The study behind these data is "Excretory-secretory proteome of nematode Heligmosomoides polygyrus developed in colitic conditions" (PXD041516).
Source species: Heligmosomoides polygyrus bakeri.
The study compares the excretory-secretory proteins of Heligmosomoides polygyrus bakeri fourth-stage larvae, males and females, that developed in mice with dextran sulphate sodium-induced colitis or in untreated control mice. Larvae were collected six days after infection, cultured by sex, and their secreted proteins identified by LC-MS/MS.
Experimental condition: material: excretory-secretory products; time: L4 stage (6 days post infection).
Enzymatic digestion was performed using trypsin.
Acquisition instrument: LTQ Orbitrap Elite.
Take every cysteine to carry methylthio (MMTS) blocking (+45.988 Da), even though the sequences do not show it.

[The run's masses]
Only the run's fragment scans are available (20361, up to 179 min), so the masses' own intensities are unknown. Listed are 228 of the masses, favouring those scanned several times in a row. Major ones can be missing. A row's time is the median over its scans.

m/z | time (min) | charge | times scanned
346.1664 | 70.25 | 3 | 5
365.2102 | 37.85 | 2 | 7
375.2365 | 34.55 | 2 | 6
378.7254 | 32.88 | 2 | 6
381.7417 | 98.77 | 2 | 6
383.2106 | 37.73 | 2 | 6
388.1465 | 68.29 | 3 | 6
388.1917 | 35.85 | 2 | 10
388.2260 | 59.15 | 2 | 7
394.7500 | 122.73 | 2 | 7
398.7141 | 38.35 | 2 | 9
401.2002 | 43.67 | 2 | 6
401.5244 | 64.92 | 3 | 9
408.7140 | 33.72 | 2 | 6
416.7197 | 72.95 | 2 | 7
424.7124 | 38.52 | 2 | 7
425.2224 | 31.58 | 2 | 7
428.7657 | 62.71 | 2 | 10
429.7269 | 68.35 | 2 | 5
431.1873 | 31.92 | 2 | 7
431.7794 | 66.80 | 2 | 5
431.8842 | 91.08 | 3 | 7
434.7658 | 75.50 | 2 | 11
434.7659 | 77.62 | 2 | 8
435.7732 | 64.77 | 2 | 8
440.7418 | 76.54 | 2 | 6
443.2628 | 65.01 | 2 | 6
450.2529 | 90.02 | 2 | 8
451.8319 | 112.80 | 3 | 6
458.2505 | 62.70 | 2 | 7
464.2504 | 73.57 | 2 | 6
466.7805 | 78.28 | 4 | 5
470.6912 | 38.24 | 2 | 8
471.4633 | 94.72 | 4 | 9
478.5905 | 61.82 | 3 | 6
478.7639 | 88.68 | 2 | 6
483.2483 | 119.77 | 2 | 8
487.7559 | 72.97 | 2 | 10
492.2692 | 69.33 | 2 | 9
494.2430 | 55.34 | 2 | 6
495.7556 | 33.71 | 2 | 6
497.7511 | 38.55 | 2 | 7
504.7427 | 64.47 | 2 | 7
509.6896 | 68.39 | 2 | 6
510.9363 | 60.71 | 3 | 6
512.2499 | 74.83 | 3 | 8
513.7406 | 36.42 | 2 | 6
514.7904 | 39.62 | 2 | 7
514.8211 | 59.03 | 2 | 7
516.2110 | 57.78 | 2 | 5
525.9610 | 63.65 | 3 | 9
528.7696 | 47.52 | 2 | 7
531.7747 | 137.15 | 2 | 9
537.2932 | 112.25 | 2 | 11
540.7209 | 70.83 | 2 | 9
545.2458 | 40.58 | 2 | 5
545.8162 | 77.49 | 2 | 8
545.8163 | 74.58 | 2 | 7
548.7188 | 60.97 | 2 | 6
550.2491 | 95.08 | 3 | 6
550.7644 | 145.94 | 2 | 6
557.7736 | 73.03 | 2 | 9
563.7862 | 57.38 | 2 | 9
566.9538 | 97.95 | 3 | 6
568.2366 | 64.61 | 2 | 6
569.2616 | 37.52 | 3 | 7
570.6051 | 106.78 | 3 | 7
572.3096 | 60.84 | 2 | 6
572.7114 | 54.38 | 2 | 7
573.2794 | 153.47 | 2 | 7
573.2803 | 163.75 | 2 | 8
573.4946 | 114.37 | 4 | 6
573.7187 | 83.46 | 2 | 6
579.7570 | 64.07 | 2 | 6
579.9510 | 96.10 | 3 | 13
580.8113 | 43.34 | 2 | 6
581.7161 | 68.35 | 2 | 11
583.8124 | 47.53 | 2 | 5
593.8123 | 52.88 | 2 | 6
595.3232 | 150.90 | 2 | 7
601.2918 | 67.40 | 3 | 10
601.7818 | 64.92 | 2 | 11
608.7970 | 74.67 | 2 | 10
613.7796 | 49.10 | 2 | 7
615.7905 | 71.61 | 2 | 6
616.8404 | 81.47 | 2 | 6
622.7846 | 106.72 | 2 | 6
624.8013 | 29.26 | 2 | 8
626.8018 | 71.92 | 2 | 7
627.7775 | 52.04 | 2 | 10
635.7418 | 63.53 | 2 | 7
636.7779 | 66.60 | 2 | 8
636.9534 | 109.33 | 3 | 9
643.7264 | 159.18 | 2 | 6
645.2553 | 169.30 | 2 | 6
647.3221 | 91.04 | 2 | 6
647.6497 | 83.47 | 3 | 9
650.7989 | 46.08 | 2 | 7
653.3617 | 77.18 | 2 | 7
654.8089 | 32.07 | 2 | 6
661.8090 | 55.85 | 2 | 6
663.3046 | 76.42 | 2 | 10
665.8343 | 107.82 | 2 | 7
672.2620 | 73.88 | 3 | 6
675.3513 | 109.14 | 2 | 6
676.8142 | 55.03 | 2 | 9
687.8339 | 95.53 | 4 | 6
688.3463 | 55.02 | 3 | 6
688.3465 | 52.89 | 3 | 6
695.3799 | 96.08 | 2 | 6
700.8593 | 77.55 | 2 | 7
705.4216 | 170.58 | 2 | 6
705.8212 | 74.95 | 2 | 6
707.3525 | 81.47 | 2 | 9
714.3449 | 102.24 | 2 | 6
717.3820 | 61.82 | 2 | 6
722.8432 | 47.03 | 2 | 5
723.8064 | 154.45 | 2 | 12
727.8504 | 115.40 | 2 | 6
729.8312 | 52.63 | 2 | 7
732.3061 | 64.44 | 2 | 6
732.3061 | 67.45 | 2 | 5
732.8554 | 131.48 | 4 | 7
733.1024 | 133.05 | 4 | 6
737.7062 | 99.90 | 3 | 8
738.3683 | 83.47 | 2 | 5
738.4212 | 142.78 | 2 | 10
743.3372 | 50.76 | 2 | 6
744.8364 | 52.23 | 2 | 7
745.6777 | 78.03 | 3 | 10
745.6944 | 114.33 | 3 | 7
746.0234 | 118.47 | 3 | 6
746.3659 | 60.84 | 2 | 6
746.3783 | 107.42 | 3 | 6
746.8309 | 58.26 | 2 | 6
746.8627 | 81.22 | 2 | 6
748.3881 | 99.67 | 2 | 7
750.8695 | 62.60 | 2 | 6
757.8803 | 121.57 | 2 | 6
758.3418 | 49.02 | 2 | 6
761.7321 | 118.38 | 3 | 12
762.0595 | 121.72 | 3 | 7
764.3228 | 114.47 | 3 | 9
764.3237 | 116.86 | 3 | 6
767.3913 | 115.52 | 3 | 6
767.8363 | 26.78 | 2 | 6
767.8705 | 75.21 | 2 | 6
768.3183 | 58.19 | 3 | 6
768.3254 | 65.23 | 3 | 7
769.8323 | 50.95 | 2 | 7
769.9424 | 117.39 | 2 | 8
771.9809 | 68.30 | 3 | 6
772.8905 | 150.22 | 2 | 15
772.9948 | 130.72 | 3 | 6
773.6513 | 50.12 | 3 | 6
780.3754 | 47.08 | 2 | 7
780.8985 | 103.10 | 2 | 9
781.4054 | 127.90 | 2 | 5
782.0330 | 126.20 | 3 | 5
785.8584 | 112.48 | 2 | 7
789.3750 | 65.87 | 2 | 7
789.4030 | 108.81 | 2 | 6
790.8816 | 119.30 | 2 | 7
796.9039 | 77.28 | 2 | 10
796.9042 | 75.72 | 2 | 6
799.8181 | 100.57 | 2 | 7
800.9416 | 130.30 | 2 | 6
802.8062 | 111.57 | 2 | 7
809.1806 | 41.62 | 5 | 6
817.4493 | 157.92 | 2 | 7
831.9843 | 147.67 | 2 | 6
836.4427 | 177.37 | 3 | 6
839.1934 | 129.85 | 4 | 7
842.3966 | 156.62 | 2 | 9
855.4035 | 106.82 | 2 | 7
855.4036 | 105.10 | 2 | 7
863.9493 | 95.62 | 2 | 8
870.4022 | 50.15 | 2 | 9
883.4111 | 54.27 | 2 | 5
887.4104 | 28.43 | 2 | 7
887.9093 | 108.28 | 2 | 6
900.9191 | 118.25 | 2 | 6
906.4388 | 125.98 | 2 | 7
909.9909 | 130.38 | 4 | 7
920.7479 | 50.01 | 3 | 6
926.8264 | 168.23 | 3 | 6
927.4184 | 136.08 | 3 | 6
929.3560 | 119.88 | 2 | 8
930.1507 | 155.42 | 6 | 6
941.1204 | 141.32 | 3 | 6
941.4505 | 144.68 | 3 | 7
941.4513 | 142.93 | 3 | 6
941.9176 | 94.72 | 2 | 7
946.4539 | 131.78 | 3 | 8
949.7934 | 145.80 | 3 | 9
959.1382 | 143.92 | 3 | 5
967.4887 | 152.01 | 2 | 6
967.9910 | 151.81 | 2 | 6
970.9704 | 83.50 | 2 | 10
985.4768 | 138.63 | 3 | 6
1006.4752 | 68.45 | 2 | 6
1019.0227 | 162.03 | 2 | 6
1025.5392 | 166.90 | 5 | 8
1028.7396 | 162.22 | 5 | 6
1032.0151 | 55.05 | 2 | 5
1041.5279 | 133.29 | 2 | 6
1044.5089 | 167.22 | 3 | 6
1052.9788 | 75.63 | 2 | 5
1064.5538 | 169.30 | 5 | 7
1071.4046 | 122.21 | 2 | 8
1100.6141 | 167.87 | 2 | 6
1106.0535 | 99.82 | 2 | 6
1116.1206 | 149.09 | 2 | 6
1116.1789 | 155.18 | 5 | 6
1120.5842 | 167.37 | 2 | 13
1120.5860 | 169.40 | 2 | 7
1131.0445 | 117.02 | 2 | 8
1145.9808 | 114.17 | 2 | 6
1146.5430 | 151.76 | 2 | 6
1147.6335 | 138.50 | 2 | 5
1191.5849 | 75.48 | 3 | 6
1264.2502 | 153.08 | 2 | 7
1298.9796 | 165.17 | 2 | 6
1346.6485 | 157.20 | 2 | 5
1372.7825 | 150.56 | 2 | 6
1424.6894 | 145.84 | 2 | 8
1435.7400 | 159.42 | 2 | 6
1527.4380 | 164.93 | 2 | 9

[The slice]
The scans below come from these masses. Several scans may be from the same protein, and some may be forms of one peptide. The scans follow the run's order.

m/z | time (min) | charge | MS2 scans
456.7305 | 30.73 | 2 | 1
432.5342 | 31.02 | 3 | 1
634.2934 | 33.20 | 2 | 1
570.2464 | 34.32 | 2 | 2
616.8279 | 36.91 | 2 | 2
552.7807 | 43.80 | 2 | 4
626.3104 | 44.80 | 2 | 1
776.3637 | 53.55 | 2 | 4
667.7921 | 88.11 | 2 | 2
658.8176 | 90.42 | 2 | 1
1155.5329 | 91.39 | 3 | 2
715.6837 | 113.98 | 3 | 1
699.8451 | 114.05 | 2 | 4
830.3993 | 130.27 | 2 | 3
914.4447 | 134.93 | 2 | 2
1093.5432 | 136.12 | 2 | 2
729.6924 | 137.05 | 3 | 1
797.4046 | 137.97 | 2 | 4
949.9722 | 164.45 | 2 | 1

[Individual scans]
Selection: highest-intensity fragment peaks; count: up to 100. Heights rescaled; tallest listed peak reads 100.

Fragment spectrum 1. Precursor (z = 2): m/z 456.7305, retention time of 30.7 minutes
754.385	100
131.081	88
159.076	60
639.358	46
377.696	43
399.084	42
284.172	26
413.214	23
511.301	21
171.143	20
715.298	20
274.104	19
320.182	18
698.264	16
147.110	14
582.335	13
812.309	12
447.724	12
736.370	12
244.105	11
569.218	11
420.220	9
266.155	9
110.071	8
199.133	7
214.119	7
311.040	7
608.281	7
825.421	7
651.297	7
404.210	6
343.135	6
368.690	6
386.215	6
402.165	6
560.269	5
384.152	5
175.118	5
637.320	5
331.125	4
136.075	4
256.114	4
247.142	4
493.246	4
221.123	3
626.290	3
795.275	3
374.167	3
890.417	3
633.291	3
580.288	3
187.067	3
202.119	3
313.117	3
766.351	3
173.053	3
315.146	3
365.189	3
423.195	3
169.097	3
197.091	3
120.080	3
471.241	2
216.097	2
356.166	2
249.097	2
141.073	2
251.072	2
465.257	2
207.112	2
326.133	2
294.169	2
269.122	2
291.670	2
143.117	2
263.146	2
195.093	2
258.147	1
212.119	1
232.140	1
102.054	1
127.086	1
First choice: SADGAVQHK
How sure: very high, 99%
Protein: Apyrase-3 (apy-3, G4WZX9)
Interpreted peaks: 110.07 is immonium H; 131.08 is a(2); 147.11 is y(1); 159.08 is b(2); 274.10 is b(3); 284.17 is y(2); 291.67 is y(5)++; 313.12 is b(4)-H2O; 320.18 is y(6)++; 331.13 is b(4); 368.69 is y(7)-H2O++; 374.17 is a(5); 377.70 is y(7)++; 384.15 is b(5)-H2O; 402.17 is b(5); 404.21 is y(8)-H2O++; 413.21 is y(8)++; 447.72 is prec-H2O++; 511.30 is y(4); 582.34 is y(5); 639.36 is y(6); 736.37 is y(7)-H2O; 754.39 is y(7); 766.35 is b(8); 825.42 is y(8)

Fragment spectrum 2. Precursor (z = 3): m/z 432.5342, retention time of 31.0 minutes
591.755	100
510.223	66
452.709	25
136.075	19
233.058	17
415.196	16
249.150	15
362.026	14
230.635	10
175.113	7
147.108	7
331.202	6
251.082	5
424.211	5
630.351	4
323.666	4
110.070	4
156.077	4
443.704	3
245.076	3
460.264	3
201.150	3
First choice: IYDEEADERR
How sure: very high, 99%
Protein: Apyrase-3 (apy-3, G4WZX9)
Interpreted peaks: 136.08 is immonium Y; 230.64 is y(3)++; 245.08 is internal DE; 323.67 is y(5)++; 443.70 is y(7)-H2O++; 452.71 is y(7)++; 460.26 is y(3); 510.22 is y(8)++; 591.76 is y(9)++

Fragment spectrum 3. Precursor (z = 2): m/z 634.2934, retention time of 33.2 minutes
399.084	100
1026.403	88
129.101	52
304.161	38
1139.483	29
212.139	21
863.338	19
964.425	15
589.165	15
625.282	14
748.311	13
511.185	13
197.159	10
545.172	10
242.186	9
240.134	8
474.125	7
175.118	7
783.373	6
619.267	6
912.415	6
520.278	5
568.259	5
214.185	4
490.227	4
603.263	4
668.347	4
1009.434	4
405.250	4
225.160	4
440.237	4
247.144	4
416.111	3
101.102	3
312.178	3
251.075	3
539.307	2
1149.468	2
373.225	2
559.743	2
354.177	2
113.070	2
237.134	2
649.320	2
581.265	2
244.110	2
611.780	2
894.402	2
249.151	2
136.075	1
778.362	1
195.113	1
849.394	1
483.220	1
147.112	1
First choice: KIYDEEADER
How sure: very high, 99%
Protein: Apyrase-3 (apy-3, G4WZX9)
Interpreted peaks: 136.08 is immonium Y; 175.12 is y(1); 225.16 is b(2)-NH3; 242.19 is b(2); 304.16 is y(2); 405.25 is b(3); 490.23 is y(4); 520.28 is b(4); 619.27 is y(5); 625.28 is prec-H2O++; 649.32 is b(5); 748.31 is y(6); 778.36 is b(6); 849.39 is b(7); 863.34 is y(7); 964.43 is b(8); 1026.40 is y(8); 1139.48 is y(9)

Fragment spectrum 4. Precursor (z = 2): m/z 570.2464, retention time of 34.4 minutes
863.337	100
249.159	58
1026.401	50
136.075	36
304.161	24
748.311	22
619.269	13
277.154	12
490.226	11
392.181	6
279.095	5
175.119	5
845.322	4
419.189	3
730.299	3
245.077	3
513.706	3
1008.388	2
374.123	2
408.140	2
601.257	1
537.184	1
Relative to scan 3, this peptide measures about 128.09 Da lighter. Shared peaks include that scan's y(1), y(2), y(4), y(5), y(6), y(7) and y(8). Shifted by that mass: that scan's b(3) to 277.15 (b(2) here), b(4) to 392.18 (b(3) here).
First choice: IYDEEADER
How sure: very high, 99%
Protein: Apyrase-3 (apy-3, G4WZX9)
Interpreted peaks: 136.08 is immonium Y; 175.12 is y(1); 245.08 is internal DE; 249.16 is a(2); 277.15 is b(2); 279.10 is internal YD; 304.16 is y(2); 392.18 is b(3); 408.14 is internal YDE; 419.19 is y(3); 490.23 is y(4); 513.71 is y(8)++; 537.18 is internal YDEE; 601.26 is y(5)-H2O; 619.27 is y(5); 730.30 is y(6)-H2O; 748.31 is y(6); 845.32 is y(7)-H2O; 863.34 is y(7); 1008.39 is y(8)-H2O; 1026.40 is y(8)

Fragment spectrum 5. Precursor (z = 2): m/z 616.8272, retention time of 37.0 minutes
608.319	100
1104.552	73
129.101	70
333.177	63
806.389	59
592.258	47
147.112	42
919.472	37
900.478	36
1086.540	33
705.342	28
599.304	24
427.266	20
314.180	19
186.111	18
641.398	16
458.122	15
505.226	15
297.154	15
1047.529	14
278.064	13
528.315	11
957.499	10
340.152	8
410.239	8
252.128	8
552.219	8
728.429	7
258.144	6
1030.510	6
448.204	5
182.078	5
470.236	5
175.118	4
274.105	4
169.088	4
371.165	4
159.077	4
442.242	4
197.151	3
First choice: KGQLTISGDGEK
How sure: very high, 99%
Protein: Apyrase-3 (apy-3, G4WZX9)
Interpreted peaks: 129.10 is y(1)-H2O; 147.11 is y(1); 258.14 is y(2)-H2O; 297.15 is b(3)-NH3; 314.18 is b(3); 333.18 is y(3); 410.24 is b(4)-NH3; 427.27 is b(4); 448.20 is y(4); 505.23 is y(5); 528.32 is b(5); 592.26 is y(6); 608.32 is prec-NH3++; 641.40 is b(6); 705.34 is y(7); 728.43 is b(7); 806.39 is y(8); 900.48 is b(9); 919.47 is y(9); 957.50 is b(10); 1030.51 is y(10)-NH3; 1047.53 is y(10); 1086.54 is b(11); 1104.55 is y(11)

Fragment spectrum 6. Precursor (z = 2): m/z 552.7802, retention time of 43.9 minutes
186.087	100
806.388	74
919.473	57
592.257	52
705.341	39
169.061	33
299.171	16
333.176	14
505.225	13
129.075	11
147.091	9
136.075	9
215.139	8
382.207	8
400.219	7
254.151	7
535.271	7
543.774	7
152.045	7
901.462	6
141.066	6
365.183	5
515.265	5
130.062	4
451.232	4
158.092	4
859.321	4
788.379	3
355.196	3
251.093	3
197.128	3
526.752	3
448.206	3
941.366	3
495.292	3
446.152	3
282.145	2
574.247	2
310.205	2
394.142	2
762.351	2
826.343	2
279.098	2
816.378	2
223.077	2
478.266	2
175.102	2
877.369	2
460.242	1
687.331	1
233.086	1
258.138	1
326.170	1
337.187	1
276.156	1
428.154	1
Compared with scan 5, this peptide measures about 128.09 Da lighter. Recurring here: scan 5's y(3), y(4), y(5), y(6), y(7), y(8) and y(9). Shifted by that mass: scan 5's b(3) to 186.09 (b(2) here), b(4) to 299.17 (b(3) here), b(5) to 400.22 (b(4) here).
First choice: GQLTISGDGEK
How sure: very high, 99%
Protein: Apyrase-3 (apy-3, G4WZX9)
Interpreted peaks: 158.09 is a(2); 169.06 is b(2)-NH3; 186.09 is b(2); 197.13 is internal LT-H2O; 215.14 is internal LT; 276.16 is y(2); 282.15 is b(3)-NH3; 299.17 is b(3); 333.18 is y(3); 382.21 is b(4)-H2O; 400.22 is b(4); 448.21 is y(4); 451.23 is y(9)-H2O++; 460.24 is y(9)++; 495.29 is b(5)-H2O; 505.23 is y(5); 515.27 is y(10)-H2O++; 543.77 is prec-H2O++; 574.25 is y(6)-H2O; 592.26 is y(6); 687.33 is y(7)-H2O; 705.34 is y(7); 788.38 is y(8)-H2O; 806.39 is y(8); 901.46 is y(9)-H2O; 919.47 is y(9)

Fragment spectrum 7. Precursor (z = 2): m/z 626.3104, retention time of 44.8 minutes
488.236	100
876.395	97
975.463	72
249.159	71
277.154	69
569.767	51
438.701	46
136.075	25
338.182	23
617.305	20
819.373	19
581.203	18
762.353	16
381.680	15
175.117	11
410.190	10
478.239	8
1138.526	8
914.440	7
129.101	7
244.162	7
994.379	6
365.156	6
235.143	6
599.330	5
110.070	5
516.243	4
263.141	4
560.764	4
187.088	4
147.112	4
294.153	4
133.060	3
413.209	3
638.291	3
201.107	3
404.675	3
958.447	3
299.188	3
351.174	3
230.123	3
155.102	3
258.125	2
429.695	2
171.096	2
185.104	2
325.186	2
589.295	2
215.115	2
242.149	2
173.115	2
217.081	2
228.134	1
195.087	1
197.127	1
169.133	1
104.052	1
First choice: LYVGGHGTEYR
How sure: very high, 99%
Protein: Apyrase-3 (apy-3, G4WZX9)
Interpreted peaks: 110.07 is immonium H; 136.08 is immonium Y; 175.12 is y(1); 195.09 is internal GH; 249.16 is a(2); 277.15 is b(2); 338.18 is y(2); 381.68 is y(6)++; 410.19 is y(7)++; 429.70 is y(8)-H2O++; 438.70 is y(8)++; 488.24 is y(9)++; 560.76 is y(10)-H2O++; 569.77 is y(10)++; 617.31 is prec-H2O++; 762.35 is y(6); 819.37 is y(7); 876.40 is y(8); 914.44 is b(9); 975.46 is y(9); 1138.53 is y(10)

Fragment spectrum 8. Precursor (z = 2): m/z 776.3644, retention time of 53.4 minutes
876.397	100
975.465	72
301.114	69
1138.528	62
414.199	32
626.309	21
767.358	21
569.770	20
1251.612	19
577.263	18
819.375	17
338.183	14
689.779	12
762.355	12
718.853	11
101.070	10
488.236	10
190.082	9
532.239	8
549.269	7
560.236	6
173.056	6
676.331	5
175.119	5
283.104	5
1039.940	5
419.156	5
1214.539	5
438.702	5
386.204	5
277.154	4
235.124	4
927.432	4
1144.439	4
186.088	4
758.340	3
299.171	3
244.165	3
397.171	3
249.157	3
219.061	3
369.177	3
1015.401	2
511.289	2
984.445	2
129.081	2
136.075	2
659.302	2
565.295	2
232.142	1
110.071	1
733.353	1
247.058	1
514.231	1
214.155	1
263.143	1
Against scan 7, this peptide measures about 300.11 Da heavier. Shared peaks include scan 7's y(6), y(7), y(8), y(8)++, y(9), y(9)++, y(10) and y(10)++. Moved by the same mass: scan 7's b(2) to 577.26 (b(5) here), b(9) to 1214.54 (b(12) here).
First choice: DGQLYVGGHGTEYR
How sure: very high, 99%
Protein: Apyrase-3 (apy-3, G4WZX9)
Interpreted peaks: 101.07 is immonium Q; 110.07 is immonium H; 136.08 is immonium Y; 173.06 is b(2); 175.12 is y(1); 186.09 is internal GQ; 277.15 is internal LY; 283.10 is b(3)-H2O; 299.17 is internal GQL; 301.11 is b(3); 338.18 is y(2); 386.20 is a(4); 397.17 is b(4)-NH3; 414.20 is b(4); 438.70 is y(8)++; 488.24 is y(9)++; 549.27 is a(5); 560.24 is b(5)-NH3; 569.77 is y(10)++; 577.26 is b(5); 626.31 is y(11)++; 659.30 is b(6)-NH3; 676.33 is b(6); 718.85 is y(13)++; 733.35 is b(7); 762.36 is y(6); 767.36 is prec-H2O++; 819.38 is y(7); 876.40 is y(8); 927.43 is b(9); 975.47 is y(9); 1138.53 is y(10); 1214.54 is b(12); 1251.61 is y(11)

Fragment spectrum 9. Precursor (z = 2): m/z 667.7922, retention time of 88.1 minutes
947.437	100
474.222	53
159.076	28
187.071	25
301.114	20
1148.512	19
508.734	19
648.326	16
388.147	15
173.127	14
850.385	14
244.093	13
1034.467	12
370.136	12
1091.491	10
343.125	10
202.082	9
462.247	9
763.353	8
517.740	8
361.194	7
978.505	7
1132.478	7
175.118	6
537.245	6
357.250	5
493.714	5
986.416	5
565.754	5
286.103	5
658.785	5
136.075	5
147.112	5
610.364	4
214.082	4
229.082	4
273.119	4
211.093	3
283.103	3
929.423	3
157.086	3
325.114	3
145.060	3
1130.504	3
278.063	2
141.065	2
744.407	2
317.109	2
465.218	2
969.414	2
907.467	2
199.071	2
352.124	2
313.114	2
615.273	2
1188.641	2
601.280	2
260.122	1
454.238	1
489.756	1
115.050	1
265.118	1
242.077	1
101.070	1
First choice: DAGGSPSDWTWR
How sure: very high, 99%
Protein: Apyrase-3 (apy-3, G4WZX9)
Interpreted peaks: 115.05 is internal GG; 145.06 is internal GS; 159.08 is a(2); 175.12 is y(1); 187.07 is b(2); 202.08 is internal GGS; 244.09 is b(3); 273.12 is a(4); 283.10 is b(4)-H2O; 301.11 is b(4); 370.14 is b(5)-H2O; 388.15 is b(5); 462.25 is y(3); 465.22 is y(7)-H2O++; 474.22 is y(7)++; 508.73 is y(8)-H2O++; 517.74 is y(8)++; 537.25 is y(9)-H2O++; 565.75 is y(10)-H2O++; 648.33 is y(4); 658.79 is prec-H2O++; 763.35 is y(5); 850.39 is y(6); 929.42 is y(7)-H2O; 947.44 is y(7); 1034.47 is y(8); 1091.49 is y(9); 1130.50 is y(10)-H2O; 1148.51 is y(10)

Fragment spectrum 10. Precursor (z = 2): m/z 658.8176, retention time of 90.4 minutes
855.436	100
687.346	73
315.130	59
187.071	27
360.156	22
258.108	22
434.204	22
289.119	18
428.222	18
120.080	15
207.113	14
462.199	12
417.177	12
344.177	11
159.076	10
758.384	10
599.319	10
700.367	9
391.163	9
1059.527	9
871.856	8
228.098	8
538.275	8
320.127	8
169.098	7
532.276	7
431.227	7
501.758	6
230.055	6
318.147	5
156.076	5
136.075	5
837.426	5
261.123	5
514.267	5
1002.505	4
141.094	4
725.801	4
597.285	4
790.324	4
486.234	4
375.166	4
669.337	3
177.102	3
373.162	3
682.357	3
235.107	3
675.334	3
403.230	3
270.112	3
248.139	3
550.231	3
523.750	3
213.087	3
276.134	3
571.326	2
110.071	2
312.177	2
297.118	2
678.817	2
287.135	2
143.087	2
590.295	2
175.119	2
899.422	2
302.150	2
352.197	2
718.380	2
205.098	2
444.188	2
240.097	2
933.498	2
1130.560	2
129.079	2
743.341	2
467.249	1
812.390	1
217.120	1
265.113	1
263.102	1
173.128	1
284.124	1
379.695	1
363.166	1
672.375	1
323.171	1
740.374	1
First choice: DAAGFPAPGYLTH
How sure: very high, 99%
Protein: Apyrase-3 (apy-3, G4WZX9)
Interpreted peaks: 110.07 is immonium H; 120.08 is immonium F; 136.08 is immonium Y; 156.08 is y(1); 159.08 is a(2); 169.10 is internal PA; 177.10 is internal GF-CO; 187.07 is b(2); 205.10 is internal GF; 240.10 is b(3)-H2O; 258.11 is b(3); 276.13 is internal AGF; 287.14 is a(4); 297.12 is b(4)-H2O; 302.15 is internal GFP; 315.13 is b(4); 318.15 is internal PGY; 323.17 is internal PAPG; 344.18 is y(6)++; 352.20 is y(3)-H2O; 379.70 is y(7)++; 428.22 is y(8)++; 431.23 is internal PGYL; 434.20 is a(5); 444.19 is b(5)-H2O; 462.20 is b(5); 486.23 is internal PAPGY; 501.76 is y(9)++; 532.28 is internal PGYLT; 590.30 is y(5); 599.32 is internal PAPGYL; 669.34 is y(6)-H2O; 687.35 is y(6); 740.37 is y(7)-H2O; 758.38 is y(7); 837.43 is y(8)-H2O; 855.44 is y(8); 1002.51 is y(9); 1059.53 is y(10); 1130.56 is y(11)

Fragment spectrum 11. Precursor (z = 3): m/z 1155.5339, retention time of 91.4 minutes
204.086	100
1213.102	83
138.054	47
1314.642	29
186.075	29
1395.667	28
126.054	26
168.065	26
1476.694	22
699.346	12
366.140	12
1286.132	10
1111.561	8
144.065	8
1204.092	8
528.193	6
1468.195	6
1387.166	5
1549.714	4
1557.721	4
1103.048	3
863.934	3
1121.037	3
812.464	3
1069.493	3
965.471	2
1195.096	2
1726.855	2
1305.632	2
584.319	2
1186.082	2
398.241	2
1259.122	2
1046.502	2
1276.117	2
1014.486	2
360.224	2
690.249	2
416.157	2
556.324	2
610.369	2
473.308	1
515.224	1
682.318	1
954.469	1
First choice: IAVNWDPSADQN[Glycan:HexNAc3Hex3Fuc1]VTTHLNVK with an M+1 precursor
How sure: high, 90%
Protein: Apyrase-3 (apy-3, G4WZX9)
Interpreted peaks: 138.05 is HexNAc fragment oxonium; 144.07 is HexNAc fragment oxonium; 168.07 is HexNAc-2H2O oxonium; 186.08 is HexNAc-H2O oxonium; 204.09 is HexNAc oxonium; 360.22 is y(3); 366.14 is HexHexNAc oxonium; 398.24 is b(4); 416.16 is internal NWD; 473.31 is y(4); 515.22 is internal VNWD; 528.19 is Hex2HexNAc oxonium; 556.32 is a(5); 584.32 is b(5); 610.37 is y(5); 682.32 is b(6)-NH3; 699.35 is b(6); 812.46 is y(7); 954.47 is b(9); 1046.50 is y(19)-NH3++; 1069.49 is b(10); 1111.56 is Y0++; 1213.10 is Y1++; 1286.13 is Y1+Fuc++; 1314.64 is Y2++; 1395.67 is Y3++; 1476.69 is Y4++; 1557.72 is Y5++

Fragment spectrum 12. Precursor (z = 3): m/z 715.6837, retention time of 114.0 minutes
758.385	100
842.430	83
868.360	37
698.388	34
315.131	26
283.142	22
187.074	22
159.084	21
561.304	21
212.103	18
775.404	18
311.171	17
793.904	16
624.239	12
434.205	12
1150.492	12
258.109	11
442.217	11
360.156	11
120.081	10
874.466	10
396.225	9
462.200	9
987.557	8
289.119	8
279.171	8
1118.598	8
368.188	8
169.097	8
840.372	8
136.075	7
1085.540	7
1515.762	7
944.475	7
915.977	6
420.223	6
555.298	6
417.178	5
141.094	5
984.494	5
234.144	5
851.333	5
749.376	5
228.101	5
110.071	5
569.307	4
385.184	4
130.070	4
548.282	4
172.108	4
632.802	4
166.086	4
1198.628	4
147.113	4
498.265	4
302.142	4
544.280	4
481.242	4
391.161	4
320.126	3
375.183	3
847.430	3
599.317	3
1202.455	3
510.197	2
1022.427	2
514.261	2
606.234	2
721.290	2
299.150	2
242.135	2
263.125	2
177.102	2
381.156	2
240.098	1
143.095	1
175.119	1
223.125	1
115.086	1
Against scan 10, the neutral mass is about 828.41 Da heavier. Shared peaks include scan 10's b(2), b(3), b(4) and b(5). Moved by the same mass, divided by the ion's charge: scan 10's y(1) to 984.49 (y(8) here), y(6) to 1515.76 (y(13) here), y(6)++ to 758.39 (y(13)++ here), y(7)++ to 793.90 (y(14)++ here), y(8)++ to 842.43 (y(15)++ here).
First choice: DAAGFPAPGYLTHEAVQWSK
How sure: very high, 99%
Protein: Apyrase-3 (apy-3, G4WZX9)
Interpreted peaks: 110.07 is immonium H; 120.08 is immonium F; 136.08 is immonium Y; 147.11 is y(1); 169.10 is internal PA; 187.07 is b(2); 234.14 is y(2); 240.10 is b(3)-H2O; 258.11 is b(3); 315.13 is b(4); 420.22 is y(3); 434.21 is a(5); 462.20 is b(5); 481.24 is internal LTHE; 548.28 is y(4); 599.32 is internal PAPGYL; 749.38 is y(13)-H2O++; 758.39 is y(13)++; 793.90 is y(14)++; 842.43 is y(15)++; 847.43 is y(7); 944.48 is y(17)++; 984.49 is y(8); 1085.54 is y(9); 1198.63 is y(10); 1515.76 is y(13)

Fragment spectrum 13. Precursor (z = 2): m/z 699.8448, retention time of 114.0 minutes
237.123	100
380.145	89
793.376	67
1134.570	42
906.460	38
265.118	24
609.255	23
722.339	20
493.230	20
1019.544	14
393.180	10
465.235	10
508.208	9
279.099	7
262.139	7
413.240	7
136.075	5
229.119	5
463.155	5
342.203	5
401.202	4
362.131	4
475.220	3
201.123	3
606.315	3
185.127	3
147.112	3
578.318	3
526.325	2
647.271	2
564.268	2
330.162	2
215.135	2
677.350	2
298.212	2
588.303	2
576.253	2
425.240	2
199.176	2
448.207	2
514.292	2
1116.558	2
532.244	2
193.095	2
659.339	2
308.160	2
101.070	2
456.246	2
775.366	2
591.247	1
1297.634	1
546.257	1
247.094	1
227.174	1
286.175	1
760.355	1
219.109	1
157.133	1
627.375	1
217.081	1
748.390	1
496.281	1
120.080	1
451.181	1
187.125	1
First choice: TYDLIAITDMDK
How sure: very high, 99%
Protein: Apyrase-3 (apy-3, G4WZX9)
Interpreted peaks: 136.08 is immonium Y; 147.11 is y(1); 157.13 is internal IA-CO; 185.13 is internal IA; 201.12 is internal DL-CO; 217.08 is internal TD; 227.17 is internal LI; 229.12 is internal DL; 237.12 is a(2); 262.14 is y(2); 265.12 is b(2); 279.10 is internal YD; 286.18 is internal AIT; 298.21 is internal LIA; 342.20 is internal DLI; 362.13 is b(3)-H2O; 380.15 is b(3); 393.18 is y(3); 401.20 is internal AITD; 413.24 is internal DLIA; 465.24 is a(4); 475.22 is b(4)-H2O; 493.23 is b(4); 508.21 is y(4); 578.32 is a(5); 588.30 is b(5)-H2O; 591.25 is y(5)-H2O; 606.32 is b(5); 609.26 is y(5); 659.34 is b(6)-H2O; 677.35 is b(6); 722.34 is y(6); 775.37 is y(7)-H2O; 793.38 is y(7); 906.46 is y(8); 1019.54 is y(9); 1116.56 is y(10)-H2O; 1134.57 is y(10); 1297.63 is y(11)

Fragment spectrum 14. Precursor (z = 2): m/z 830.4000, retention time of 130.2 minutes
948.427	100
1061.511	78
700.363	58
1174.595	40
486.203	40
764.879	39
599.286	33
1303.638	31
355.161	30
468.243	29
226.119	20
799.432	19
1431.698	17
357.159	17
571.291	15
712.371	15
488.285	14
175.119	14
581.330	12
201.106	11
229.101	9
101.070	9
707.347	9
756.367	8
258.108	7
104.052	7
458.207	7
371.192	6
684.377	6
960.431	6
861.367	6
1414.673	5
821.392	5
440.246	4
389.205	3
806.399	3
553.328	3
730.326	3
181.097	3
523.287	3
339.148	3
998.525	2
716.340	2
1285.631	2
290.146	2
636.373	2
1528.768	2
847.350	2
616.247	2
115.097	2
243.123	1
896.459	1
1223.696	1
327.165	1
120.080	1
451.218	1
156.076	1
First choice: MPQELICVPDVVDR
How sure: very high, 99%
Protein: Apyrase-3 (apy-3, G4WZX9)
Interpreted peaks: 101.07 is immonium Q; 104.05 is immonium M; 175.12 is y(1); 201.11 is a(2); 226.12 is internal PQ; 229.10 is b(2); 258.11 is internal QE; 290.15 is y(2); 339.15 is b(3)-H2O; 355.16 is internal PQE; 357.16 is b(3); 371.19 is internal QEL; 458.21 is a(4); 468.24 is internal PQEL; 486.20 is b(4); 488.29 is y(4); 571.29 is a(5); 581.33 is internal PQELI; 599.29 is b(5); 684.38 is a(6); 700.36 is y(6); 707.35 is y(12)-H2O++; 712.37 is b(6); 730.33 is internal PQELIC; 756.37 is y(13)-NH3++; 764.88 is y(13)++; 799.43 is y(7); 821.39 is prec-H2O++; 861.37 is b(7); 948.43 is y(8); 960.43 is b(8); 1061.51 is y(9); 1174.60 is y(10); 1285.63 is y(11)-H2O; 1303.64 is y(11); 1414.67 is y(12)-NH3; 1431.70 is y(12)

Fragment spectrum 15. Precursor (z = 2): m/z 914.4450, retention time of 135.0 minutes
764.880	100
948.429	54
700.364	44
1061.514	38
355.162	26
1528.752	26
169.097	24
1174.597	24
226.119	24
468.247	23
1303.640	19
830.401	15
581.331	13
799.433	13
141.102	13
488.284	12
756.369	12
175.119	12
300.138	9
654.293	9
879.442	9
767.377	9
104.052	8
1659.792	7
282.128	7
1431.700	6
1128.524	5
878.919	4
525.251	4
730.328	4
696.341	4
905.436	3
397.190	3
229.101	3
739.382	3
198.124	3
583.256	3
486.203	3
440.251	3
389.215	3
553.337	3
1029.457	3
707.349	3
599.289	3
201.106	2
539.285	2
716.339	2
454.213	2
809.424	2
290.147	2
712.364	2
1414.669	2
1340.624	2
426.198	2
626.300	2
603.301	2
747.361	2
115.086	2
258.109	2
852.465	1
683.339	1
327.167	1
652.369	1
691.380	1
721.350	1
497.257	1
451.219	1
Against scan 14, the neutral mass is about 168.09 Da heavier. Shared peaks include scan 14's y(6), y(7), y(8), y(9), y(10), y(11), y(12) and y(13)++. Moved by the same mass: scan 14's b(2) to 397.19 (b(4) here), b(3) to 525.25 (b(5) here), b(4) to 654.29 (b(6) here), b(5) to 767.38 (b(7) here), b(7) to 1029.46 (b(9) here).
First choice: APMPQELICVPDVVDR
How sure: very high, 99%
Protein: Apyrase-3 (apy-3, G4WZX9)
Interpreted peaks: 104.05 is immonium M; 141.10 is a(2); 169.10 is b(2); 175.12 is y(1); 198.12 is internal PQ-CO; 201.11 is internal PM-CO; 226.12 is internal PQ; 229.10 is internal PM; 258.11 is internal QE; 282.13 is b(3)-H2O; 290.15 is y(2); 300.14 is b(3); 355.16 is internal PQE; 389.22 is y(3); 397.19 is b(4); 454.21 is internal PMPQ; 468.25 is internal PQEL; 486.20 is internal MPQE; 488.28 is y(4); 497.26 is a(5); 525.25 is b(5); 581.33 is internal PQELI; 583.26 is internal PMPQE; 626.30 is a(6); 654.29 is b(6); 683.34 is y(6)-NH3; 696.34 is internal PMPQEL; 700.36 is y(6); 707.35 is y(12)-H2O++; 730.33 is internal PQELIC; 739.38 is a(7); 756.37 is y(13)-NH3++; 764.88 is y(13)++; 767.38 is b(7); 799.43 is y(7); 830.40 is y(14)++; 878.92 is y(15)++; 905.44 is prec-H2O++; 948.43 is y(8); 1029.46 is b(9); 1061.51 is y(9); 1128.52 is b(10); 1174.60 is y(10); 1303.64 is y(11); 1414.67 is y(12)-NH3; 1431.70 is y(12); 1528.75 is y(13); 1659.79 is y(14)

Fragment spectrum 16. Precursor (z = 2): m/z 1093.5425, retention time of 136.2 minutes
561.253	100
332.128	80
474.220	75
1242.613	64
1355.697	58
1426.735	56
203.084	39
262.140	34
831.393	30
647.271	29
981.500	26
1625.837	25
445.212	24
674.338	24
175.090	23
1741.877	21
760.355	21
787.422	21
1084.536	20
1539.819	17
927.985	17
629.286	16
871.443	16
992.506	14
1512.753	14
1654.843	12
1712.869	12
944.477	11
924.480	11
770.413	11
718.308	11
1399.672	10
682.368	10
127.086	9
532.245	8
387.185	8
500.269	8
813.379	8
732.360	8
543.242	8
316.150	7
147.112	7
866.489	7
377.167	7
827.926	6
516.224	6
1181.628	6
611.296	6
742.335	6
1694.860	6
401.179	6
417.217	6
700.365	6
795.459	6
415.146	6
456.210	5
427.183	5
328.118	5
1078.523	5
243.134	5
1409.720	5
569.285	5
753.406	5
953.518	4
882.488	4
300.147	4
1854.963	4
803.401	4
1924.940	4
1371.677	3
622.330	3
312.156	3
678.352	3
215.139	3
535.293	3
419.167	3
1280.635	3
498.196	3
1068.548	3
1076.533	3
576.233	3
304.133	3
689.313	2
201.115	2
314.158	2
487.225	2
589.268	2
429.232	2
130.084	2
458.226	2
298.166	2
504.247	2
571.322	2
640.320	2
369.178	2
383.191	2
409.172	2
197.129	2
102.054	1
First choice: AMELSDLALFNGHLISPDDK
How sure: very high, 99%
Protein: Apyrase-3 (apy-3, G4WZX9)
Interpreted peaks: 102.05 is immonium E; 130.08 is y(1)-NH3; 147.11 is y(1); 175.09 is a(2); 203.08 is b(2); 215.14 is internal EL-CO; 243.13 is internal EL; 262.14 is y(2); 304.13 is a(3); 316.15 is internal LSD; 332.13 is b(3); 377.17 is y(3); 387.19 is internal SDLA; 415.15 is internal SPDD; 417.22 is a(4); 429.23 is internal LSDL; 445.21 is b(4); 456.21 is y(4)-H2O; 474.22 is y(4); 504.25 is a(5); 532.25 is b(5); 543.24 is y(5)-H2O; 561.25 is y(5); 647.27 is b(6); 674.34 is y(6); 678.35 is y(12)++; 732.36 is a(7); 760.36 is b(7); 770.41 is y(14)++; 787.42 is y(7); 803.40 is a(8); 813.38 is b(8)-H2O; 827.93 is y(15)++; 831.39 is b(8); 871.44 is y(16)++; 924.48 is y(8); 927.99 is y(17)++; 944.48 is b(9); 981.50 is y(9); 992.51 is y(18)++; 1078.52 is y(10)-NH3; 1084.54 is prec-H2O++; 1242.61 is y(11); 1355.70 is y(12); 1371.68 is a(13); 1399.67 is b(13); 1409.72 is y(13)-NH3; 1426.74 is y(13); 1512.75 is b(14); 1539.82 is y(14); 1625.84 is b(15); 1654.84 is y(15); 1694.86 is b(16)-H2O; 1712.87 is b(16); 1741.88 is y(16); 1854.96 is y(17); 1924.94 is b(18)

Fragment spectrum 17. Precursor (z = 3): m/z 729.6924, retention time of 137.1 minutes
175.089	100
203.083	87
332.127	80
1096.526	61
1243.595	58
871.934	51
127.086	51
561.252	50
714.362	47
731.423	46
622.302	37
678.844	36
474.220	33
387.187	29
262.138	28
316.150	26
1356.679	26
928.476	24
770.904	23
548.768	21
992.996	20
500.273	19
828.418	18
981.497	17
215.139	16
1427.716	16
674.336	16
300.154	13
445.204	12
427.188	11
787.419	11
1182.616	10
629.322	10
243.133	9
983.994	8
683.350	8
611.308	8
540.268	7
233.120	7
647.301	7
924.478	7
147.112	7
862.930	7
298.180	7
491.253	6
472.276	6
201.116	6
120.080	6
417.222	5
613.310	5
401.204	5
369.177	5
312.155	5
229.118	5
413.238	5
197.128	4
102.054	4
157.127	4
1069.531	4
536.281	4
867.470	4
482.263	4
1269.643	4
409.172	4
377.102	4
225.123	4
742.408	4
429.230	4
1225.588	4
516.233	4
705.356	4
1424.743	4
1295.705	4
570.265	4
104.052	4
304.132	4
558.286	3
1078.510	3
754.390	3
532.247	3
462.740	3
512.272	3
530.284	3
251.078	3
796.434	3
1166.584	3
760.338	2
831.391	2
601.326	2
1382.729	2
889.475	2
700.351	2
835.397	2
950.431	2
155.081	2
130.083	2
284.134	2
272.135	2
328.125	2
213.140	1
Against scan 16, this peptide measures about 0.98 Da heavier. The peaks in common include that scan's y(1), y(2), y(4), y(5), y(6), y(7), y(8) and y(9). Shifted by that mass, divided by the ion's charge: scan 16's y(11) to 1243.60, y(12) to 1356.68, y(12)++ to 678.84, y(13) to 1427.72, y(14)++ to 770.90.
First choice: AMELSDLALFN[Deamidated]GHLISPDDK
How sure: very high, 99%
Protein: Apyrase-3 (apy-3, G4WZX9)
Interpreted peaks: 102.05 is immonium E; 104.05 is immonium M; 120.08 is immonium F; 147.11 is y(1); 175.09 is a(2); 203.08 is b(2); 215.14 is internal EL-CO; 225.12 is internal EL-H2O; 229.12 is internal DL; 243.13 is internal EL; 262.14 is y(2); 300.15 is internal DLA; 304.13 is a(3); 316.15 is internal LSD; 332.13 is b(3); 387.19 is internal SDLA; 413.24 is internal DLAL; 462.74 is y(8)++; 474.22 is y(4); 491.25 is y(9)++; 532.25 is b(5); 548.77 is y(10)++; 561.25 is y(5); 622.30 is y(11)++; 674.34 is y(6); 678.84 is y(12)++; 705.36 is y(13)-H2O++; 714.36 is y(13)++; 770.90 is y(14)++; 787.42 is y(7); 828.42 is y(15)++; 831.39 is b(8); 862.93 is y(16)-H2O++; 871.93 is y(16)++; 924.48 is y(8); 928.48 is y(17)++; 981.50 is y(9); 983.99 is y(18)-H2O++; 993.00 is y(18)++; 1078.51 is y(10)-H2O; 1096.53 is y(10); 1225.59 is y(11)-H2O; 1243.60 is y(11); 1356.68 is y(12); 1427.72 is y(13)

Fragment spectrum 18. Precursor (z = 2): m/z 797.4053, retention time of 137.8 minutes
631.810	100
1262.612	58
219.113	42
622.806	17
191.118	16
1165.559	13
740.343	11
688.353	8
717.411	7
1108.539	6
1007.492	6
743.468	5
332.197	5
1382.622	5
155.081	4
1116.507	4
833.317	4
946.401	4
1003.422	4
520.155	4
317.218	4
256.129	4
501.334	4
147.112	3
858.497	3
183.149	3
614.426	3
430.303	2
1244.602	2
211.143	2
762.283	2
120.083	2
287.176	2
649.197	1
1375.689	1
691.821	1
First choice: AFIPGTCDELALGIK
How sure: very high, 99%
Protein: Apyrase-3 (apy-3, G4WZX9)
Interpreted peaks: 120.08 is immonium F; 147.11 is y(1); 155.08 is internal PG; 183.15 is internal IP-CO; 191.12 is a(2); 211.14 is internal IP; 219.11 is b(2); 256.13 is internal PGT; 317.22 is y(3); 332.20 is b(3); 430.30 is y(4); 501.33 is y(5); 520.16 is internal PGTCD; 614.43 is y(6); 622.81 is y(12)-H2O++; 631.81 is y(12)++; 649.20 is internal PGTCDE; 688.35 is y(13)++; 743.47 is y(7); 858.50 is y(8); 1007.49 is y(9); 1108.54 is y(10); 1165.56 is y(11); 1244.60 is y(12)-H2O; 1262.61 is y(12); 1375.69 is y(13)

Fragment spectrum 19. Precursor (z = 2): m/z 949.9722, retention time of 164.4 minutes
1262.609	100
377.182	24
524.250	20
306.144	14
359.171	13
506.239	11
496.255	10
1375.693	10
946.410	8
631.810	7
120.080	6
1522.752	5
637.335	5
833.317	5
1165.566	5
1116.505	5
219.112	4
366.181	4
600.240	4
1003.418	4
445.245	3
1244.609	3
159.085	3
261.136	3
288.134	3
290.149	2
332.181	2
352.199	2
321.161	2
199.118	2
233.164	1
Against scan 18, this peptide measures about 305.13 Da heavier. The peaks in common include scan 18's y(11), y(12), y(12)++ and y(13). Moved by the same mass: that scan's b(2) to 524.25 (b(5) here), b(3) to 637.34 (b(6) here).
First choice: SAFAFIPGTCDELALGIK
How sure: high, 90%
Protein: Apyrase-3 (apy-3, G4WZX9)
Interpreted peaks: 120.08 is immonium F; 219.11 is internal AF; 288.13 is b(3)-H2O; 290.15 is internal AFA; 306.14 is b(3); 359.17 is b(4)-H2O; 366.18 is internal FAF; 377.18 is b(4); 496.26 is a(5); 506.24 is b(5)-H2O; 524.25 is b(5); 631.81 is y(12)++; 637.34 is b(6); 1165.57 is y(11); 1244.61 is y(12)-H2O; 1262.61 is y(12); 1375.69 is y(13); 1522.75 is y(14)

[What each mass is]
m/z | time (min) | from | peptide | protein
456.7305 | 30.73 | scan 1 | SADGAVQHK | apy-3
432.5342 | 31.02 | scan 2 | IYDEEADERR | apy-3
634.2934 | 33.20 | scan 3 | KIYDEEADER | apy-3
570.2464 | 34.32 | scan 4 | IYDEEADER | apy-3
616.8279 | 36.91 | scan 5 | KGQLTISGDGEK | apy-3
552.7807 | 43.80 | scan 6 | GQLTISGDGEK | apy-3
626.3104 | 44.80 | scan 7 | LYVGGHGTEYR | apy-3
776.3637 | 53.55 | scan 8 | DGQLYVGGHGTEYR | apy-3
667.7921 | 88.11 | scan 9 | DAGGSPSDWTWR | apy-3
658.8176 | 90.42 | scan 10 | DAAGFPAPGYLTH | apy-3
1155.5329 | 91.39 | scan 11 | IAVNWDPSADQN[Glycan:HexNAc3Hex3Fuc1]VTTHLNVK with an M+1 precursor | apy-3
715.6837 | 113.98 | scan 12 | DAAGFPAPGYLTHEAVQWSK | apy-3
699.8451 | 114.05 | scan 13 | TYDLIAITDMDK | apy-3
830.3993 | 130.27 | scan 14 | MPQELICVPDVVDR | apy-3
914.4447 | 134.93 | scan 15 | APMPQELICVPDVVDR | apy-3
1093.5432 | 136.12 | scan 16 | AMELSDLALFNGHLISPDDK | apy-3
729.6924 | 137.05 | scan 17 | AMELSDLALFN[Deamidated]GHLISPDDK | apy-3
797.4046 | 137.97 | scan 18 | AFIPGTCDELALGIK | apy-3
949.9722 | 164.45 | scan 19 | SAFAFIPGTCDELALGIK | apy-3

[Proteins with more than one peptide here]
- Scans 1, 2, 3, 4, 5, 6, 7, 8, 9, 10, 11, 12, 13, 14, 15, 16, 17, 18 and 19: 18 peptides of Apyrase-3 (apy-3, G4WZX9). These scans cover residues 24-63, 68-99, 102-121, 159-172, 190-198, 209-228, 243-253 and 284-301 of its 343 residues.